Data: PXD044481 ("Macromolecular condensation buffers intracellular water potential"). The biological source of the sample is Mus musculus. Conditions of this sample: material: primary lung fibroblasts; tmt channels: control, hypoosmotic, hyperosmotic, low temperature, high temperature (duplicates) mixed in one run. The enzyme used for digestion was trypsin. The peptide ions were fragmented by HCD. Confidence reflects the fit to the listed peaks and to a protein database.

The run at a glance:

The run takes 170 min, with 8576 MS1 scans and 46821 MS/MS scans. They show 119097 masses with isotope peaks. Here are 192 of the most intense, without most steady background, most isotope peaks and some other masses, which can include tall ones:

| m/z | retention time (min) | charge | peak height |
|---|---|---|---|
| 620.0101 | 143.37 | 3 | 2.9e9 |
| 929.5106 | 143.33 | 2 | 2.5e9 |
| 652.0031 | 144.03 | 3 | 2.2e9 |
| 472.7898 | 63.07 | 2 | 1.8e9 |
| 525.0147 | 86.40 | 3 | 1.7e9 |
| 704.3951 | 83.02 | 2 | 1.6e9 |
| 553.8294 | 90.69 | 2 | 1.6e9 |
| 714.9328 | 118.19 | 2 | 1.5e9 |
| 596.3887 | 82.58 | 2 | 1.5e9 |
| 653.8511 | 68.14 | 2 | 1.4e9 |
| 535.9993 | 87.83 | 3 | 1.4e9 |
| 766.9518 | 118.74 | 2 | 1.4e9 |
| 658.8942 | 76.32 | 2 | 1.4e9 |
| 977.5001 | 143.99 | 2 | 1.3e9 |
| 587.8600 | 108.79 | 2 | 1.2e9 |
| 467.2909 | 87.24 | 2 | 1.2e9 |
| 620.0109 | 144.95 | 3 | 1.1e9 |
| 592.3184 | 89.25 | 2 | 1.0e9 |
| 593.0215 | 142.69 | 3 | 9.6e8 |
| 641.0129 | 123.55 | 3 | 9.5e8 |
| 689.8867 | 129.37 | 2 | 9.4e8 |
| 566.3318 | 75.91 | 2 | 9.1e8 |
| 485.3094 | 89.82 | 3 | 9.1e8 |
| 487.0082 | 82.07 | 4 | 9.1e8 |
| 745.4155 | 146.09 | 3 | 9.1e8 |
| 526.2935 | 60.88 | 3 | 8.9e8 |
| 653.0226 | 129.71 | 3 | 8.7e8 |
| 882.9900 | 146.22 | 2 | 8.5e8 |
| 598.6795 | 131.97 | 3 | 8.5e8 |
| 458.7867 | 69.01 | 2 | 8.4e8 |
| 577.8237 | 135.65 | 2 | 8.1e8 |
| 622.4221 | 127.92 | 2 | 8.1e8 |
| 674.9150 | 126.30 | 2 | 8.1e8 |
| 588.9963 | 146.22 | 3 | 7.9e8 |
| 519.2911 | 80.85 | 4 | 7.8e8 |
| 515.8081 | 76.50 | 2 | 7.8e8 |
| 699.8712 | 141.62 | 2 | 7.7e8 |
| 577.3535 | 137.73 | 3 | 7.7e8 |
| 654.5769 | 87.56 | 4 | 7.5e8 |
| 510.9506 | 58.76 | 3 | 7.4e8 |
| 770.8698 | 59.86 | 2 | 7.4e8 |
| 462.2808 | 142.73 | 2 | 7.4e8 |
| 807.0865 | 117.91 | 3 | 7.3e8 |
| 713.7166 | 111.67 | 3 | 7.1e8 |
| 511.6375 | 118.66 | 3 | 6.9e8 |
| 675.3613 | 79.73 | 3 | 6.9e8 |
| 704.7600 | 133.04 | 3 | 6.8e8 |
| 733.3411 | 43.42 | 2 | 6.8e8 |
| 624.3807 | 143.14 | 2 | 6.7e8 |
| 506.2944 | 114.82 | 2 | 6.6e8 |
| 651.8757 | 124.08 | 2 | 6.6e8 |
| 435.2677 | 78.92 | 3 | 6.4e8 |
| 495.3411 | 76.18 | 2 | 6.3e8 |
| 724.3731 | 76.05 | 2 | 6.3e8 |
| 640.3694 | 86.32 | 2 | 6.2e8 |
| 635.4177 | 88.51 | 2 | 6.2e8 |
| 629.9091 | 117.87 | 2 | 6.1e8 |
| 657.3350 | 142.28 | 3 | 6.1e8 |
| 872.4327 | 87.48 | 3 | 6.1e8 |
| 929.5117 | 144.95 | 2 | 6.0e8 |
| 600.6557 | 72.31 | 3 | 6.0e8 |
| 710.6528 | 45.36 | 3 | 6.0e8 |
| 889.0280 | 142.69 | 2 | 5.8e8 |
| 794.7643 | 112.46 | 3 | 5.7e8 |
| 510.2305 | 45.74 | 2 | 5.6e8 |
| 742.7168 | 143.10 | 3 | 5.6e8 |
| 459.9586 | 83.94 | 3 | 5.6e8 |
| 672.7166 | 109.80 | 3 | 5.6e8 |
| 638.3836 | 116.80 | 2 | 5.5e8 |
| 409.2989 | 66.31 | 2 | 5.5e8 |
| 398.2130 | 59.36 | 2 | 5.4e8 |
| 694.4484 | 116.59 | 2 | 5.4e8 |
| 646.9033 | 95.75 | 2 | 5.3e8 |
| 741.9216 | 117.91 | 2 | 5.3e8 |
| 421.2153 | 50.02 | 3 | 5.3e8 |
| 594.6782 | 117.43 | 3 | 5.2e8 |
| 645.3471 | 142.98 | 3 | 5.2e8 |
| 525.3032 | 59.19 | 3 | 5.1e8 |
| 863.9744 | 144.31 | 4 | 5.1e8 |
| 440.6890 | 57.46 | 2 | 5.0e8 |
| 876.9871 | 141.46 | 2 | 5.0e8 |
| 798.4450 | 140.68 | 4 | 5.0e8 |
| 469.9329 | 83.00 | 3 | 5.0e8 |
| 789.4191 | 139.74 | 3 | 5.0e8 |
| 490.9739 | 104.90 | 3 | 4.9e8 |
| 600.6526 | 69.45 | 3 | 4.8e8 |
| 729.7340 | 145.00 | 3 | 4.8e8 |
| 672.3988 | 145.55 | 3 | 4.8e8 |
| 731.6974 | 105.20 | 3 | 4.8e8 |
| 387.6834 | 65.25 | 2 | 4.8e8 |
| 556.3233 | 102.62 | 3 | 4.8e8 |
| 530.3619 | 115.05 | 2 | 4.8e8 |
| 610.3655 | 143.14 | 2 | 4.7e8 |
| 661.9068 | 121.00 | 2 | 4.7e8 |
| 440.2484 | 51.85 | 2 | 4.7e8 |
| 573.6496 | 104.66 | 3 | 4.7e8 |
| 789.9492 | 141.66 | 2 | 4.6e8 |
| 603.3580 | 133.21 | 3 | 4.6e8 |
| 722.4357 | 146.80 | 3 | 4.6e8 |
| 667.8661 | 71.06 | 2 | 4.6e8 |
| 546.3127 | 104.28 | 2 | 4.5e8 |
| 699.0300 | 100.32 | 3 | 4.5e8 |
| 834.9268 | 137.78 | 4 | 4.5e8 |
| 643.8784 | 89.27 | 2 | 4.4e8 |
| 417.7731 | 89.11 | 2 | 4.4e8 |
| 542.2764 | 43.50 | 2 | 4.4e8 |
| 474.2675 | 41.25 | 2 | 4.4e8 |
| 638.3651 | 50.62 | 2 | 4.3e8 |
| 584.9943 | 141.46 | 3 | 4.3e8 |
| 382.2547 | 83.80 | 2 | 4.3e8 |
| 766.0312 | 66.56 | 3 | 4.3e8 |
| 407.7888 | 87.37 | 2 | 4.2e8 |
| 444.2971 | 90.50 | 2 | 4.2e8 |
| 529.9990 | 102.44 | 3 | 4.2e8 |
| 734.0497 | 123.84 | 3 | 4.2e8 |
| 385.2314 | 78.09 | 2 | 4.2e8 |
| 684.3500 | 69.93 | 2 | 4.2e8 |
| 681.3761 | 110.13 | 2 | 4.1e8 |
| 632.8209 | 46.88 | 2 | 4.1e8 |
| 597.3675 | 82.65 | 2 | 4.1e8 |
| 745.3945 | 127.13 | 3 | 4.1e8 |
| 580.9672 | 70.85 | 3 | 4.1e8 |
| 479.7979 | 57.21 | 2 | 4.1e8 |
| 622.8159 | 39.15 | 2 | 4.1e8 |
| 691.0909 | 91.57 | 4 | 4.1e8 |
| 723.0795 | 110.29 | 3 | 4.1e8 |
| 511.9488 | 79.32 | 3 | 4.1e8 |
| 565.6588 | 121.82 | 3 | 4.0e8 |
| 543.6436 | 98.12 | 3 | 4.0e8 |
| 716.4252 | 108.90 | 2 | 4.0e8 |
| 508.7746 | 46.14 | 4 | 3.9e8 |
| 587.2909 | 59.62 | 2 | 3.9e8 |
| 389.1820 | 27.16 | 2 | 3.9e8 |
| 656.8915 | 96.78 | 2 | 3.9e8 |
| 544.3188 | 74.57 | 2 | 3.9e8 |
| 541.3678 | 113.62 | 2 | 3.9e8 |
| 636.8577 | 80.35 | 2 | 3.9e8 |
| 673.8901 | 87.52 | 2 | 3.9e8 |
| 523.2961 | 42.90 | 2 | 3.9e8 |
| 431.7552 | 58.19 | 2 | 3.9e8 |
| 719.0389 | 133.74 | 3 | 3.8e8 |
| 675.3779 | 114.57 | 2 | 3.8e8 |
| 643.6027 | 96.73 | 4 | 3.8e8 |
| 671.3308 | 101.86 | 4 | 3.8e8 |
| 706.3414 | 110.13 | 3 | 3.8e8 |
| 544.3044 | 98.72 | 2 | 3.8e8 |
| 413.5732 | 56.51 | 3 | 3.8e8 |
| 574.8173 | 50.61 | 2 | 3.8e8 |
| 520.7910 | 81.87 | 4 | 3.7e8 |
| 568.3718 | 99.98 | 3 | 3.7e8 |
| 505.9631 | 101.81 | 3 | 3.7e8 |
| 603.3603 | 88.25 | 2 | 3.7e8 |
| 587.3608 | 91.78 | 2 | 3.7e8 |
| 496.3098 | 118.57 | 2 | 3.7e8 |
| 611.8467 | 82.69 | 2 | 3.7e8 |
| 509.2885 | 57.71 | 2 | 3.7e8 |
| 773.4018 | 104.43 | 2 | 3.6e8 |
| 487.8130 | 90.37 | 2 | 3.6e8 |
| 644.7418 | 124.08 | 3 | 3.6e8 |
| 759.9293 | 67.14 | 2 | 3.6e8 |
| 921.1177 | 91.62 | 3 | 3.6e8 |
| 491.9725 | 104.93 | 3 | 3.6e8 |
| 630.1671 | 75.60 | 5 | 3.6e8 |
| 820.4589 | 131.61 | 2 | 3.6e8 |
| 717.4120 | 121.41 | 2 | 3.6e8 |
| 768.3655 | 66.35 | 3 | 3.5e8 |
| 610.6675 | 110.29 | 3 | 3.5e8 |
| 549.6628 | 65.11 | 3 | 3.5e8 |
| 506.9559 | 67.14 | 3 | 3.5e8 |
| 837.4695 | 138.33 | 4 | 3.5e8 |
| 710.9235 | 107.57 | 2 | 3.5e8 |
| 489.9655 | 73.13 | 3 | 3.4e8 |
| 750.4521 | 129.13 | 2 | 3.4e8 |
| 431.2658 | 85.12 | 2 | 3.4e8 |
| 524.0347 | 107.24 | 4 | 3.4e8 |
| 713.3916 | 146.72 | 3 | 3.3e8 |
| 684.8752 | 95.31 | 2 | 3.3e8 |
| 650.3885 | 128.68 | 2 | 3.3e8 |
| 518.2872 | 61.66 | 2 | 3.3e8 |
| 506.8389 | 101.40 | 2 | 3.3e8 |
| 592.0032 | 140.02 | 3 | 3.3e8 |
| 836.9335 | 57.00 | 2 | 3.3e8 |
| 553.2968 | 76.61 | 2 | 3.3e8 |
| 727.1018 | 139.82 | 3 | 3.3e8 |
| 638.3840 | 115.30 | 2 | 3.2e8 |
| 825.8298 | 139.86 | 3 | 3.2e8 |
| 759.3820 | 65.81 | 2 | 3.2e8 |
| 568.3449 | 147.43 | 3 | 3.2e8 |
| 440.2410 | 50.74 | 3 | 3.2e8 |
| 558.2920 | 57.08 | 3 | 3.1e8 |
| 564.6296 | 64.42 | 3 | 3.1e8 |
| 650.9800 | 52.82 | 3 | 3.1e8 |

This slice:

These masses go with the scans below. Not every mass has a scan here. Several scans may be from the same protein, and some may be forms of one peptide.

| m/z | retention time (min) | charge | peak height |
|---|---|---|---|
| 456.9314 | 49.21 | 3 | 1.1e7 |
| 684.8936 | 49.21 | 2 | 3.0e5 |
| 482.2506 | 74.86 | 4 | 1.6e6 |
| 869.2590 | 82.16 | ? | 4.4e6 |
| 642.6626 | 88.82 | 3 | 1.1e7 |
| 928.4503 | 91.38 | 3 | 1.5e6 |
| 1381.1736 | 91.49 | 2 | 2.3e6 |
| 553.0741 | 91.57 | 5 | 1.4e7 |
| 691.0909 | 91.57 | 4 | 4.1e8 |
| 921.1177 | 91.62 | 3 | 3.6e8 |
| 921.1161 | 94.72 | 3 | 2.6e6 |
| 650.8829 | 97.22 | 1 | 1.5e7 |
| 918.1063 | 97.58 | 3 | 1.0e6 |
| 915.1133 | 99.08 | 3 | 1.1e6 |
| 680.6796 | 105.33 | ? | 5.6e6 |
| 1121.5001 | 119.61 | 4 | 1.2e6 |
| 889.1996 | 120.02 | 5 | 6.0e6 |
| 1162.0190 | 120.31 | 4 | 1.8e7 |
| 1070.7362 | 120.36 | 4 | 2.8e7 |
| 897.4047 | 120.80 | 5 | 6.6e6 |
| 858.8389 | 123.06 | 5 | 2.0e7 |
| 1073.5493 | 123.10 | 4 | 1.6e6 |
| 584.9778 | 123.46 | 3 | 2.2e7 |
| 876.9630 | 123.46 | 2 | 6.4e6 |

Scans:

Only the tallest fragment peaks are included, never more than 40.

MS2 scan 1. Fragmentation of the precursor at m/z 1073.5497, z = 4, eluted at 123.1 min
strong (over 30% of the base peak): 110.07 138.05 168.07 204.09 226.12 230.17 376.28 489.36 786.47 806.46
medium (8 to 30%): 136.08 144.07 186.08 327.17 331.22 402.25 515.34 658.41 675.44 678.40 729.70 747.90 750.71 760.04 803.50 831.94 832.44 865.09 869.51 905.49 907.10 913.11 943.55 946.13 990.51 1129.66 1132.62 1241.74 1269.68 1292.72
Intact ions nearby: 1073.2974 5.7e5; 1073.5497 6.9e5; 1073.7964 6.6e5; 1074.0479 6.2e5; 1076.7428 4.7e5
Annotated peaks: 376.28 = y1 +K[+229.1629], 489.36 = y2 +L, 675.44 = y3 +W, 803.50 = y4 +Q, 331.22 = b1 +[+229.1629]-T, 402.25 = b2 +A, 515.34 = b3 +I, 678.40 = b4 +Y, 806.46 = b5 +Q, 1132.62 = b8 +PQT, 1269.68 = b9 +H, 747.90 = b11++ +PQ, 831.94 = b13++ +PA, 990.51 = b16++ +PYG, 658.41 = y3-NH3, 786.47 = y4-NH3, 943.55 = y6-CH4SO, 1129.66 = y8-CH4SO, 1292.72 = y9-CH4SO, 226.12 = internal QP, 327.17 = internal PQT, 110.07 = immonium H, 136.08 = immonium Y, 230.17 = whole tag, 832.44 = b13++ M+1
Proposed peptide: [+229.1629]-TAIYQPQTHPQPAPYGHC[+57.0215]VTDSGVVYSVGM[+15.9949]QWLK[+229.1629] at M+1 80%; or [+229.1629]-TAIYQPQTHPQPAP[+15.9949]YGHC[+57.0215]VTDSGVVYSVGMQWLK[+229.1629] at M+1 5%
Protein: Fibronectin (Fn1, P11276)

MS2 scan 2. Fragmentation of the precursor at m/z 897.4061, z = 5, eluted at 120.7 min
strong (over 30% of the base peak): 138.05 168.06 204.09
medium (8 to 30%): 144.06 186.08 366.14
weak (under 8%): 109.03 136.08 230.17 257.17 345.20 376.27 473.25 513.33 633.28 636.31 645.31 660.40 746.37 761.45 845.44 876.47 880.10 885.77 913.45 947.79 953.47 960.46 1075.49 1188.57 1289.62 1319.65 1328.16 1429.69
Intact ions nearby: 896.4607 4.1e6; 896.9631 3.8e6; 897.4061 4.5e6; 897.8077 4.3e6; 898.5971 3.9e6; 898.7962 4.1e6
Annotated peaks: 376.27 = y1 +K[+229.1629], 513.33 = y2 +H, 257.17 = y2++, 660.40 = y3 +F, 761.45 = y4 +T, 876.47 = y5 +D, 345.20 = b1 +[+229.1629]-D, 473.25 = b2 +Q, 633.28 = b3 +C[+57.0215], 746.37 = b4 +I, 845.44 = b5 +V, 960.46 = b6 +D, 1075.49 = b7 +D, 1188.57 = b8 +I, 1289.62 = b9 +T, 138.05 = ox HexNAc fragment, 144.06 = ox HexNAc fragment, 168.06 = ox HexNAc-2H2O, 186.08 = ox HexNAc-H2O, 204.09 = ox HexNAc, 366.14 = ox HexHexNAc, 885.77 = Y0+++, 953.47 = Y1+++, 1328.16 = Y0++, 1429.69 = Y1++, 136.08 = immonium Y, 230.17 = whole tag
Proposed peptide: [+229.1629]-DQC[+57.0215]IVDDITYNVN[+1825.6610]DTFHK[+229.1629] at M+2 90%
Protein: Fibronectin (Fn1, P11276)

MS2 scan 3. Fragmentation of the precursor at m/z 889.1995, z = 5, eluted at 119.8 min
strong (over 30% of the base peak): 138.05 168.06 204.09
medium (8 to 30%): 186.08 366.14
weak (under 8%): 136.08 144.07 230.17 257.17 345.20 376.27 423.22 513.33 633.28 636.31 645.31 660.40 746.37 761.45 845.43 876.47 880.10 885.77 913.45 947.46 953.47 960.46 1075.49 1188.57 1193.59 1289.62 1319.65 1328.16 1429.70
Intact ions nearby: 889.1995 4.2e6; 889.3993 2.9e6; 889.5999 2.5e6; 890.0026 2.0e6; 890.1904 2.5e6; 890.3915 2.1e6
Annotated peaks: 376.27 = y1 +K[+229.1629], 513.33 = y2 +H, 257.17 = y2++, 660.40 = y3 +F, 761.45 = y4 +T, 876.47 = y5 +D, 345.20 = b1 +[+229.1629]-D, 633.28 = b3 +QC[+57.0215], 746.37 = b4 +I, 845.43 = b5 +V, 960.46 = b6 +D, 1075.49 = b7 +D, 1188.57 = b8 +I, 1289.62 = b9 +T, 138.05 = ox HexNAc fragment, 144.07 = ox HexNAc fragment, 168.06 = ox HexNAc-2H2O, 186.08 = ox HexNAc-H2O, 204.09 = ox HexNAc, 366.14 = ox HexHexNAc, 885.77 = Y0+++, 953.47 = Y1+++, 1328.16 = Y0++, 1429.70 = Y1++, 136.08 = immonium Y, 230.17 = whole tag
Proposed peptide: [+229.1629]-DQC[+57.0215]IVDDITYNVN[+1784.6344]DTFHK[+229.1629] at M+2 90%
Protein: Fibronectin (Fn1, P11276)

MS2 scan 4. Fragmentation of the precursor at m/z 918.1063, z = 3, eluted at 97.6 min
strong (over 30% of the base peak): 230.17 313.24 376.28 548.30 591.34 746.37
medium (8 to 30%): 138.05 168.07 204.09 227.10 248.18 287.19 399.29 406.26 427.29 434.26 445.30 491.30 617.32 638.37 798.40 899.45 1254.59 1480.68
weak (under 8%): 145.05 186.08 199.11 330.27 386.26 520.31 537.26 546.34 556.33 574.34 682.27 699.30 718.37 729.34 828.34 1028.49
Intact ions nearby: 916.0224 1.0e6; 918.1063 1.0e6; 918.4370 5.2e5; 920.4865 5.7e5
Annotated peaks: 376.28 = y1 +K[+229.1629], 491.30 = y2 +D, 638.37 = y3 +F, 798.40 = y4 +C[+57.0215], 899.45 = y5 +T, 1028.49 = y6 +E, 1254.59 = y8 +PE, 1480.68 = y10 +PE, 287.19 = b1 +[+229.1629]-G, 434.26 = b2 +F, 548.30 = b3 +N, 699.30 = b4 +C[+47.9847], 828.34 = b5 +E, 682.27 = b4-NH3, 406.26 = a2, 520.31 = a3, 556.33 = internal ESK[+229.1629]-H2O, 574.34 = internal ESK[+229.1629], 230.17 = whole tag
Proposed peptide: [+229.1629]-GFNC[+47.9847]ESK[+229.1629]PEPEETC[+57.0215]FDK[+229.1629] 90%
Protein: Fibronectin (Fn1, P11276)

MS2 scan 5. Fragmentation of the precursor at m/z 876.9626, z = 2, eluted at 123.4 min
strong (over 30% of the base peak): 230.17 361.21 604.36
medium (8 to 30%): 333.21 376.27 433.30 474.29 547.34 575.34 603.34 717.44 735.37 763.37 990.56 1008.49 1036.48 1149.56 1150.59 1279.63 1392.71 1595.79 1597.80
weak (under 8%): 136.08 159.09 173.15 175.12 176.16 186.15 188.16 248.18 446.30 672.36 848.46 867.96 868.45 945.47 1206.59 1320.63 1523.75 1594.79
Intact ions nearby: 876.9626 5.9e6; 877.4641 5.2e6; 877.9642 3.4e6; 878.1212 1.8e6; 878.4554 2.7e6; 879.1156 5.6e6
Annotated peaks: 376.27 = y1 +K[+229.1629], 433.30 = y2 +G, 547.34 = y3 +N, 604.36 = y4 +G, 717.44 = y5 +L, 990.56 = y7 +LC[+57.0215], 1150.59 = y8 +C[+57.0215], 1279.63 = y9 +E, 1392.71 = y10 +L, 361.21 = b1 +[+229.1629]-M, 474.29 = b2 +L, 603.34 = b3 +E, 763.37 = b4 +C[+57.0215], 1036.48 = b6 +LC[+57.0215], 1149.56 = b7 +L, 1206.59 = b8 +G, 1320.63 = b9 +N, 333.21 = a1, 446.30 = a2, 575.34 = a3, 735.37 = a4, 1008.49 = a6, 867.96 = precursor-H2O++, 868.45 = precursor-NH3++, 230.17 = whole tag
Proposed peptide: [+229.1629]-MLEC[+57.0215]LC[+57.0215]LGNGK[+229.1629] 99%
Protein: Fibronectin (Fn1, P11276)

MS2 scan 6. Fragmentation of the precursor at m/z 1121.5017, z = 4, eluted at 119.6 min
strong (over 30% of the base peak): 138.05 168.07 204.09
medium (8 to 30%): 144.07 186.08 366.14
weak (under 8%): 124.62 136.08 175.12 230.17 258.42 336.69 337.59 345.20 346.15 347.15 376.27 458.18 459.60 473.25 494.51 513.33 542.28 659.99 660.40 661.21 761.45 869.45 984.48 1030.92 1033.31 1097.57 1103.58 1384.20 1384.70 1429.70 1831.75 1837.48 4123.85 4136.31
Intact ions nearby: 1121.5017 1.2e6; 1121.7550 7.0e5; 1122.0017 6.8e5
Annotated peaks: no ion series assigned
Proposed peptide: no peptide assigned

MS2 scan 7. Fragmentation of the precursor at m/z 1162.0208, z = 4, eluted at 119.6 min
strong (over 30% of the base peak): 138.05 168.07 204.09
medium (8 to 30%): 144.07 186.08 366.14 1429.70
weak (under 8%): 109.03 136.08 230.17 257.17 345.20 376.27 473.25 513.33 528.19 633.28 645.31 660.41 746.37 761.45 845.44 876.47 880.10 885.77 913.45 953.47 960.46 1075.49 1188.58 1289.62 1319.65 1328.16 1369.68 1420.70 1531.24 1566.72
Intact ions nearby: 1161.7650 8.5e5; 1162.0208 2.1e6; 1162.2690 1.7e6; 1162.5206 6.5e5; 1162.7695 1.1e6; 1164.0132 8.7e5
Annotated peaks: 376.27 = y1 +K[+229.1629], 513.33 = y2 +H, 257.17 = y2++, 660.41 = y3 +F, 761.45 = y4 +T, 876.47 = y5 +D, 345.20 = b1 +[+229.1629]-D, 473.25 = b2 +Q, 633.28 = b3 +C[+57.0215], 746.37 = b4 +I, 845.44 = b5 +V, 960.46 = b6 +D, 1075.49 = b7 +D, 1188.58 = b8 +I, 1289.62 = b9 +T, 1566.72 = b11 +YN, 138.05 = ox HexNAc fragment, 144.07 = ox HexNAc fragment, 168.07 = ox HexNAc-2H2O, 186.08 = ox HexNAc-H2O, 204.09 = ox HexNAc, 366.14 = ox HexHexNAc, 528.19 = ox Hex2HexNAc, 885.77 = Y0+++, 953.47 = Y1+++, 1328.16 = Y0++, 1429.70 = Y1++, 1531.24 = Y2++, 136.08 = immonium Y, 230.17 = whole tag
Proposed peptide: [+229.1629]-DQC[+57.0215]IVDDITYNVN[+1987.7138]DTFHK[+229.1629] at M+2 90%
Protein: Fibronectin (Fn1, P11276)

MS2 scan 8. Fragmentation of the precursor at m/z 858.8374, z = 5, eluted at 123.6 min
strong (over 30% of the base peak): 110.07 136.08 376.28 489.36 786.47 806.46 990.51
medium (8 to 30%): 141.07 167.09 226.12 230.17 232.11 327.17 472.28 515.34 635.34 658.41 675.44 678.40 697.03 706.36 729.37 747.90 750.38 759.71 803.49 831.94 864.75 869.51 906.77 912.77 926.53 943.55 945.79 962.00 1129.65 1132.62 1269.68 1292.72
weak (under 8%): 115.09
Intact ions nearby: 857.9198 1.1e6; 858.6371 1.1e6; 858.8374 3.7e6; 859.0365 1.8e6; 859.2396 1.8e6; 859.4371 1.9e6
Annotated peaks: 376.28 = y1 +K[+229.1629], 489.36 = y2 +L, 675.44 = y3 +W, 803.49 = y4 +Q, 515.34 = b3 +[+229.1629]-TAI, 678.40 = b4 +Y, 806.46 = b5 +Q, 1132.62 = b8 +PQT, 1269.68 = b9 +H, 635.34 = b9++, 747.90 = b11++ +PQ, 831.94 = b13++ +PA, 962.00 = b15++ +PY, 990.51 = b16++ +G, 706.36 = b17+++ +H, 759.71 = b18+++ +C[+57.0215], 864.75 = b21+++ +VTD, 912.77 = b23+++ +SG, 945.79 = b24+++ +V, 658.41 = y3-NH3, 786.47 = y4-NH3, 943.55 = y6-CH4SO, 1129.65 = y8-CH4SO, 1292.72 = y9-CH4SO, 226.12 = internal QP, 327.17 = internal PQT, 110.07 = immonium H, 136.08 = immonium Y, 230.17 = whole tag
Proposed peptide: [+229.1629]-TAIYQPQTHPQPAPYGHC[+57.0215]VTDSGVVYSVGM[+15.9949]QWLK[+229.1629] 98%
Protein: Fibronectin (Fn1, P11276)

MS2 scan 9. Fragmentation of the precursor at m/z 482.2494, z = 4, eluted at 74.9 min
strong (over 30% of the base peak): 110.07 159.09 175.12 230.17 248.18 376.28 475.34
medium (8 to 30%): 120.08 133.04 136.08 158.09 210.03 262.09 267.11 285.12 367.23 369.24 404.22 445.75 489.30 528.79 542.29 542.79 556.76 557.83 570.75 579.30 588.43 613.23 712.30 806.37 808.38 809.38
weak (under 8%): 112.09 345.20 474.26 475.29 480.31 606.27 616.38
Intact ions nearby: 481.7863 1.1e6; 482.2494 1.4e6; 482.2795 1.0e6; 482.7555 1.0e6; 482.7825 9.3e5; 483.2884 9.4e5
Annotated peaks: 175.12 = y1 +R, 404.22 = y3 +QT, 616.38 = y5 +LV, 570.75 = b7++, 606.27 = b8++ +A, 158.09 = y1-NH3, 110.07 = immonium H, 112.09 = immonium R-NH3, 120.08 = immonium F, 133.04 = immonium C(cam), 136.08 = immonium Y, 230.17 = whole tag
Proposed peptide: [+229.1629]-YSFC[+57.0215]TDHAVLVQTR 90%
Protein: Fibronectin (Fn1, P11276)

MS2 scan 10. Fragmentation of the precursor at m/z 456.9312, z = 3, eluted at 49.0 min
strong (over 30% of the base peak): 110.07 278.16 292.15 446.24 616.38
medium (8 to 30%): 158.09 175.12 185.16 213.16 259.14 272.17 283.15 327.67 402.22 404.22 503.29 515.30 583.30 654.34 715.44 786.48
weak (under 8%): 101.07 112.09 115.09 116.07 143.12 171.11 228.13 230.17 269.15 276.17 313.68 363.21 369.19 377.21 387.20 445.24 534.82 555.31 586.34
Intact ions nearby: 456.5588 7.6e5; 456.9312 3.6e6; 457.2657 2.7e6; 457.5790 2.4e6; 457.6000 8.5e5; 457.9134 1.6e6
Relative to scan 9, the neutral mass is about 557.20 Da lighter. Recurring here: scan 9's y1, y3 and y5. Shifted by that mass, divided by the ion's charge: that scan's b7++ to 292.15 (b3++ here), b8++ to 327.67 (b4++ here).
Annotated peaks: 175.12 = y1 +R, 276.17 = y2 +T, 404.22 = y3 +Q, 503.29 = y4 +V, 616.38 = y5 +L, 715.44 = y6 +V, 786.48 = y7 +A, 446.24 = b2 +[+229.1629]-TD, 583.30 = b3 +H, 292.15 = b3++, 654.34 = b4 +A, 327.67 = b4++, 377.21 = b5++ +V, 158.09 = y1-NH3, 259.14 = y2-NH3, 387.20 = y3-NH3, 283.15 = b3-H2O++, 555.31 = a3, 143.12 = internal AV-CO, 171.11 = internal AV, 185.16 = internal VL-CO, 213.16 = internal VL, 228.13 = internal VQ, 101.07 = immonium Q, 110.07 = immonium H, 112.09 = immonium R-NH3, 230.17 = whole tag
Proposed peptide: [+229.1629]-TDHAVLVQTR 99%
Protein: Fibronectin (Fn1, P11276)

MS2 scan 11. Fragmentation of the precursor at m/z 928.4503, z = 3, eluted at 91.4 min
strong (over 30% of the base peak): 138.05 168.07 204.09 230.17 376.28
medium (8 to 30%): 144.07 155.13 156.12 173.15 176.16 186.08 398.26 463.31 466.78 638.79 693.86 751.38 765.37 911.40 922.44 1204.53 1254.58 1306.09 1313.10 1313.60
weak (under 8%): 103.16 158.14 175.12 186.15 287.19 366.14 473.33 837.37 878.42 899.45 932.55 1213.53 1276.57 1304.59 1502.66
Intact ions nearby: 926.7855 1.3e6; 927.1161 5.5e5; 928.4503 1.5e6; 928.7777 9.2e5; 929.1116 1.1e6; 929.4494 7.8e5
Annotated peaks: 376.28 = y1 +K[+229.1629], 899.45 = y5, 1276.57 = y8 +PE[+21.9819]E, 638.79 = y8++, 1502.66 = y10 +PE, 287.19 = b1 +[+229.1629]-G, 837.37 = b5, 878.42 = b11++, 1204.53 = b16++, 922.44 = precursor-H2O+++, 230.17 = whole tag
Proposed peptide: [+229.1629]-GFNC[+57.0215]ESK[+229.1629]PEPEETC[+57.0215]FDK[+229.1629] with a sodium ion in place of a proton (+21.982 Da); the site is not settled 40%
Protein: Fibronectin (Fn1, P11276), if the peptide is right

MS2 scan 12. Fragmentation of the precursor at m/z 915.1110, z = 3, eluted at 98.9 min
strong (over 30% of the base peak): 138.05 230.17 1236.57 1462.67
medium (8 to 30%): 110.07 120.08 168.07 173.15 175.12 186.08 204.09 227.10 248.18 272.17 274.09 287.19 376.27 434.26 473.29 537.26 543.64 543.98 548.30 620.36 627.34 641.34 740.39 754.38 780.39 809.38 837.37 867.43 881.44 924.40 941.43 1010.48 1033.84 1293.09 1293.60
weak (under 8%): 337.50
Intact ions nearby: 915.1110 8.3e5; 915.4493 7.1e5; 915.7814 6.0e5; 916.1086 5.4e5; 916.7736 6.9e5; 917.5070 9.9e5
Relative to scan 4, the neutral mass is about 8.99 Da lighter. Shared peaks include scan 4's b1, b2, b3 and y1.
Annotated peaks: 376.27 = y1 +K[+229.1629], 473.29 = y2 +D[-18.0106], 620.36 = y3 +F, 780.39 = y4 +C[+57.0215], 881.44 = y5 +T, 1010.48 = y6 +E, 1236.57 = y8 +PE, 1462.67 = y10 +PE, 287.19 = b1 +[+229.1629]-G, 434.26 = b2 +F, 548.30 = b3 +N, 837.37 = b5 +C[+57.0215]E, 924.40 = b6 +S, 641.34 = b7++ +K[+229.1629], 754.38 = b9++ +PE, 867.43 = b11++ +PE, 809.38 = a5, 120.08 = immonium F, 230.17 = whole tag
Proposed peptide: [+229.1629]-GFNC[+57.0215]ESK[+229.1629]PEPEETC[+57.0215]FD[-18.0106]K[+229.1629] 90%
Protein: Fibronectin (Fn1, P11276)

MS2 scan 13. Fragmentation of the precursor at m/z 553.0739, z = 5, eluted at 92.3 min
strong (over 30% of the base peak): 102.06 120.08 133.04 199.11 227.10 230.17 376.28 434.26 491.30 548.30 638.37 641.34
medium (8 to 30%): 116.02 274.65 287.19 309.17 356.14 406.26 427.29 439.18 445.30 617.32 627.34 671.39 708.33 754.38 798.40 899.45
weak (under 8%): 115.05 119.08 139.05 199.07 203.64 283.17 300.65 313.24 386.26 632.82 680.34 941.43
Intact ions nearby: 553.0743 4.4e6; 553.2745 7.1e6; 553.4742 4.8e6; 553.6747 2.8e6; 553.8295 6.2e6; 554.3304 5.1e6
Compared with scan 4, the neutral mass is about 9.04 Da heavier. Shared peaks include that scan's b1, b2, b3, y1, y2, y3, y4 and y5. Moved by the same mass: scan 4's b4 to 708.33.
Annotated peaks: 376.28 = y1 +K[+229.1629], 491.30 = y2 +D, 638.37 = y3 +F, 798.40 = y4 +C[+57.0215], 899.45 = y5 +T, 287.19 = b1 +[+229.1629]-G, 434.26 = b2 +F, 548.30 = b3 +N, 708.33 = b4 +C[+57.0215], 641.34 = b7++ +ESK[+229.1629], 754.38 = b9++ +PE, 632.82 = b7-NH3++, 406.26 = a2, 680.34 = a4, 199.11 = internal PE-CO, 227.10 = internal PE, 356.14 = internal EPE, 427.29 = internal SK[+229.1629]-H2O, 445.30 = internal SK[+229.1629], 671.39 = internal ESK[+229.1629]P, 102.06 = immonium E, 120.08 = immonium F, 133.04 = immonium C(cam), 230.17 = whole tag
Proposed peptide: [+229.1629]-GFNC[+57.0215]ESK[+229.1629]PEPEETC[+57.0215]FDK[+229.1629] 99%
Protein: Fibronectin (Fn1, P11276)

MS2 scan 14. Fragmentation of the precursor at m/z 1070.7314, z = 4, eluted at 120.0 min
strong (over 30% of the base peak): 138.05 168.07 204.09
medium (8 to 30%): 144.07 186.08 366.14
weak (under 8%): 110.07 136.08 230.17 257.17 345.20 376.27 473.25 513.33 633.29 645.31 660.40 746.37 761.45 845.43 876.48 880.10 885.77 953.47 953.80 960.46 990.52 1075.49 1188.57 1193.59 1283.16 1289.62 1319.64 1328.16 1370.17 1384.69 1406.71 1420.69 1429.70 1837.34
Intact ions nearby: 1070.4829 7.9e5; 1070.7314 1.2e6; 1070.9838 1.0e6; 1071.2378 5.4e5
Annotated peaks: 376.27 = y1 +K[+229.1629], 513.33 = y2 +H, 257.17 = y2++, 660.40 = y3 +F, 761.45 = y4 +T, 876.48 = y5 +D, 990.52 = y6 +N, 345.20 = b1 +[+229.1629]-D, 473.25 = b2 +Q, 633.29 = b3 +C[+57.0215], 746.37 = b4 +I, 845.43 = b5 +V, 960.46 = b6 +D, 1075.49 = b7 +D, 1188.57 = b8 +I, 1289.62 = b9 +T, 138.05 = ox HexNAc fragment, 144.07 = ox HexNAc fragment, 168.07 = ox HexNAc-2H2O, 186.08 = ox HexNAc-H2O, 204.09 = ox HexNAc, 366.14 = ox HexHexNAc, 885.77 = Y0+++, 953.47 = Y1+++, 1328.16 = Y0++, 1429.70 = Y1++, 110.07 = immonium H, 136.08 = immonium Y, 230.17 = whole tag, 953.80 = Y1+++ M+1
Proposed peptide: [+229.1629]-DQC[+57.0215]IVDDITYNVN[+1622.5816]DTFHK[+229.1629] at M+2 90%
Protein: Fibronectin (Fn1, P11276)

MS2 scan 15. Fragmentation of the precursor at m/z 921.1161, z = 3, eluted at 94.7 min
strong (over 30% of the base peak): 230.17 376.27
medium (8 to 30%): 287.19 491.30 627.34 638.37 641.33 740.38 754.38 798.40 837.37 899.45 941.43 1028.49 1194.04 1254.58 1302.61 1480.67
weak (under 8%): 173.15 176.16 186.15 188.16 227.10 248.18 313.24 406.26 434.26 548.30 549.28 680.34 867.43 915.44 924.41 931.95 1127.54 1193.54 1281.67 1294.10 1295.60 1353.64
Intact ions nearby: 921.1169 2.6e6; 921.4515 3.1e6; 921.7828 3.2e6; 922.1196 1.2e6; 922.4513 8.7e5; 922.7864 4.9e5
The same neutral mass as scan 13, in a different charge state, but 2 min later. The peaks in common include scan 13's b3, b7++, b9++, y1, y2, y3, y4 and y5.
Annotated peaks: 376.27 = y1 +K[+229.1629], 491.30 = y2 +D, 638.37 = y3 +F, 798.40 = y4 +C[+57.0215], 899.45 = y5 +T, 1028.49 = y6 +E, 1254.58 = y8 +PE, 1480.67 = y10 +PE, 287.19 = b1 +[+229.1629]-G, 434.26 = b2 +F, 548.30 = b3 +N, 837.37 = b5 +C[+57.0215]E, 924.41 = b6 +S, 1281.67 = b7 +K[+229.1629], 641.33 = b7++, 754.38 = b9++ +PE, 867.43 = b11++ +PE, 931.95 = b12++ +E, 1193.54 = b16++, 406.26 = a2, 915.44 = precursor-NH3+++, 227.10 = internal PE, 230.17 = whole tag, 1194.04 = b16++ M+1
Proposed peptide: [+229.1629]-GFNC[+57.0215]ESK[+229.1629]PEPEETC[+57.0215]FDK[+229.1629] 99%
Protein: Fibronectin (Fn1, P11276)

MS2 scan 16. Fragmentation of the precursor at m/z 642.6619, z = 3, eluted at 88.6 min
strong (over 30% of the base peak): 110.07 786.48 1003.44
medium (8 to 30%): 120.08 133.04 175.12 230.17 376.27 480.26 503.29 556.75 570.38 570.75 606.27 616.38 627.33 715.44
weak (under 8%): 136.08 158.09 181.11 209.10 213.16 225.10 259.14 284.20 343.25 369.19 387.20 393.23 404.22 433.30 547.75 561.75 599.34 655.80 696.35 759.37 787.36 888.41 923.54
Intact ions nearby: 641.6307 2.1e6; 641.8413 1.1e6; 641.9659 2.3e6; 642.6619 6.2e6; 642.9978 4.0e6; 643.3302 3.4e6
Same neutral mass as scan 9, in a different charge state, but 14 min later. The peaks in common include scan 9's b7++, b8++, y1, y3 and y5.
Annotated peaks: 175.12 = y1 +R, 404.22 = y3 +QT, 503.29 = y4 +V, 616.38 = y5 +L, 715.44 = y6 +V, 786.48 = y7 +A, 923.54 = y8 +H, 393.23 = b1 +[+229.1629]-Y, 480.26 = b2 +S, 627.33 = b3 +F, 787.36 = b4 +C[+57.0215], 888.41 = b5 +T, 1003.44 = b6 +D, 570.75 = b7++ +H, 606.27 = b8++ +A, 655.80 = b9++ +V, 158.09 = y1-NH3, 259.14 = y2-NH3, 387.20 = y3-NH3, 561.75 = b7-H2O++, 599.34 = a3, 759.37 = a4, 181.11 = internal HA-CO, 209.10 = internal HA, 213.16 = internal VL, 284.20 = internal AVL, 110.07 = immonium H, 120.08 = immonium F, 133.04 = immonium C(cam), 136.08 = immonium Y, 230.17 = whole tag
Proposed peptide: [+229.1629]-YSFC[+57.0215]TDHAVLVQTR 99%
Protein: Fibronectin (Fn1, P11276)

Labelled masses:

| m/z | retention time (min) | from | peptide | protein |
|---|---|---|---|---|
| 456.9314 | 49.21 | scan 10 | [+229.1629]-TDHAVLVQTR | Fn1 |
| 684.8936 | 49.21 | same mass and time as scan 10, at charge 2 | [+229.1629]-TDHAVLVQTR | Fn1 |
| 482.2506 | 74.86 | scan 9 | [+229.1629]-YSFC[+57.0215]TDHAVLVQTR | Fn1 |
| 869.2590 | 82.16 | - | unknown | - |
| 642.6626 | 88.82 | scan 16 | [+229.1629]-YSFC[+57.0215]TDHAVLVQTR | Fn1 |
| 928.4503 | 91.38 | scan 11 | [+229.1629]-GFNC[+57.0215]ESK[+229.1629]PEPEETC[+57.0215]FDK[+229.1629] and a sodium ion in place of a proton (+21.982 Da), position not fixed by the fragments (only a guess) | Fn1, if the peptide is right |
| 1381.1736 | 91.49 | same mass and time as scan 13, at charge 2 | [+229.1629]-GFNC[+57.0215]ESK[+229.1629]PEPEETC[+57.0215]FDK[+229.1629] | Fn1 |
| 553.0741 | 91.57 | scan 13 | [+229.1629]-GFNC[+57.0215]ESK[+229.1629]PEPEETC[+57.0215]FDK[+229.1629] | Fn1 |
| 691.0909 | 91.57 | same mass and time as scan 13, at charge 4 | [+229.1629]-GFNC[+57.0215]ESK[+229.1629]PEPEETC[+57.0215]FDK[+229.1629] | Fn1 |
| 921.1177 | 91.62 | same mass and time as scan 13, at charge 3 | [+229.1629]-GFNC[+57.0215]ESK[+229.1629]PEPEETC[+57.0215]FDK[+229.1629] | Fn1 |
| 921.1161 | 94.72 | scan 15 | [+229.1629]-GFNC[+57.0215]ESK[+229.1629]PEPEETC[+57.0215]FDK[+229.1629] | Fn1 |
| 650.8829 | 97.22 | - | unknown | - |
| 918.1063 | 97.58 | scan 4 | [+229.1629]-GFNC[+47.9847]ESK[+229.1629]PEPEETC[+57.0215]FDK[+229.1629] | Fn1 |
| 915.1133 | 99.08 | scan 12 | [+229.1629]-GFNC[+57.0215]ESK[+229.1629]PEPEETC[+57.0215]FD[-18.0106]K[+229.1629] | Fn1 |
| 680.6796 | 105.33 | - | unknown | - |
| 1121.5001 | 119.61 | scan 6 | unknown | - |
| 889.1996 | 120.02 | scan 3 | [+229.1629]-DQC[+57.0215]IVDDITYNVN[+1784.6344]DTFHK[+229.1629] at M+2 | Fn1 |
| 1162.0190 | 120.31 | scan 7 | [+229.1629]-DQC[+57.0215]IVDDITYNVN[+1987.7138]DTFHK[+229.1629] at M+2 | Fn1 |
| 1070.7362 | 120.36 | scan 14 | [+229.1629]-DQC[+57.0215]IVDDITYNVN[+1622.5816]DTFHK[+229.1629] at M+2 | Fn1 |
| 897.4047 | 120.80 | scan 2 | [+229.1629]-DQC[+57.0215]IVDDITYNVN[+1825.6610]DTFHK[+229.1629] at M+2 | Fn1 |
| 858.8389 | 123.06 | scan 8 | [+229.1629]-TAIYQPQTHPQPAPYGHC[+57.0215]VTDSGVVYSVGM[+15.9949]QWLK[+229.1629] | Fn1 |
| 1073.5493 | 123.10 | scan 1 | [+229.1629]-TAIYQPQTHPQPAPYGHC[+57.0215]VTDSGVVYSVGM[+15.9949]QWLK[+229.1629] at M+1 (site uncertain) | Fn1 |
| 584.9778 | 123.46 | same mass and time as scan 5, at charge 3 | [+229.1629]-MLEC[+57.0215]LC[+57.0215]LGNGK[+229.1629] | Fn1 |
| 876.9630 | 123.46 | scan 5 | [+229.1629]-MLEC[+57.0215]LC[+57.0215]LGNGK[+229.1629] | Fn1 |

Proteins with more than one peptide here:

- Scans 1, 2, 3, 4, 5, 7, 8, 9, 10, 12, 13, 14, 15 and 16: 6 peptides of Fibronectin (Fn1, P11276). These scans cover residues 85-101, 165-175, 291-324, 398-411 and 516-533 of its 2477 residues. Scan 11 may belong here too.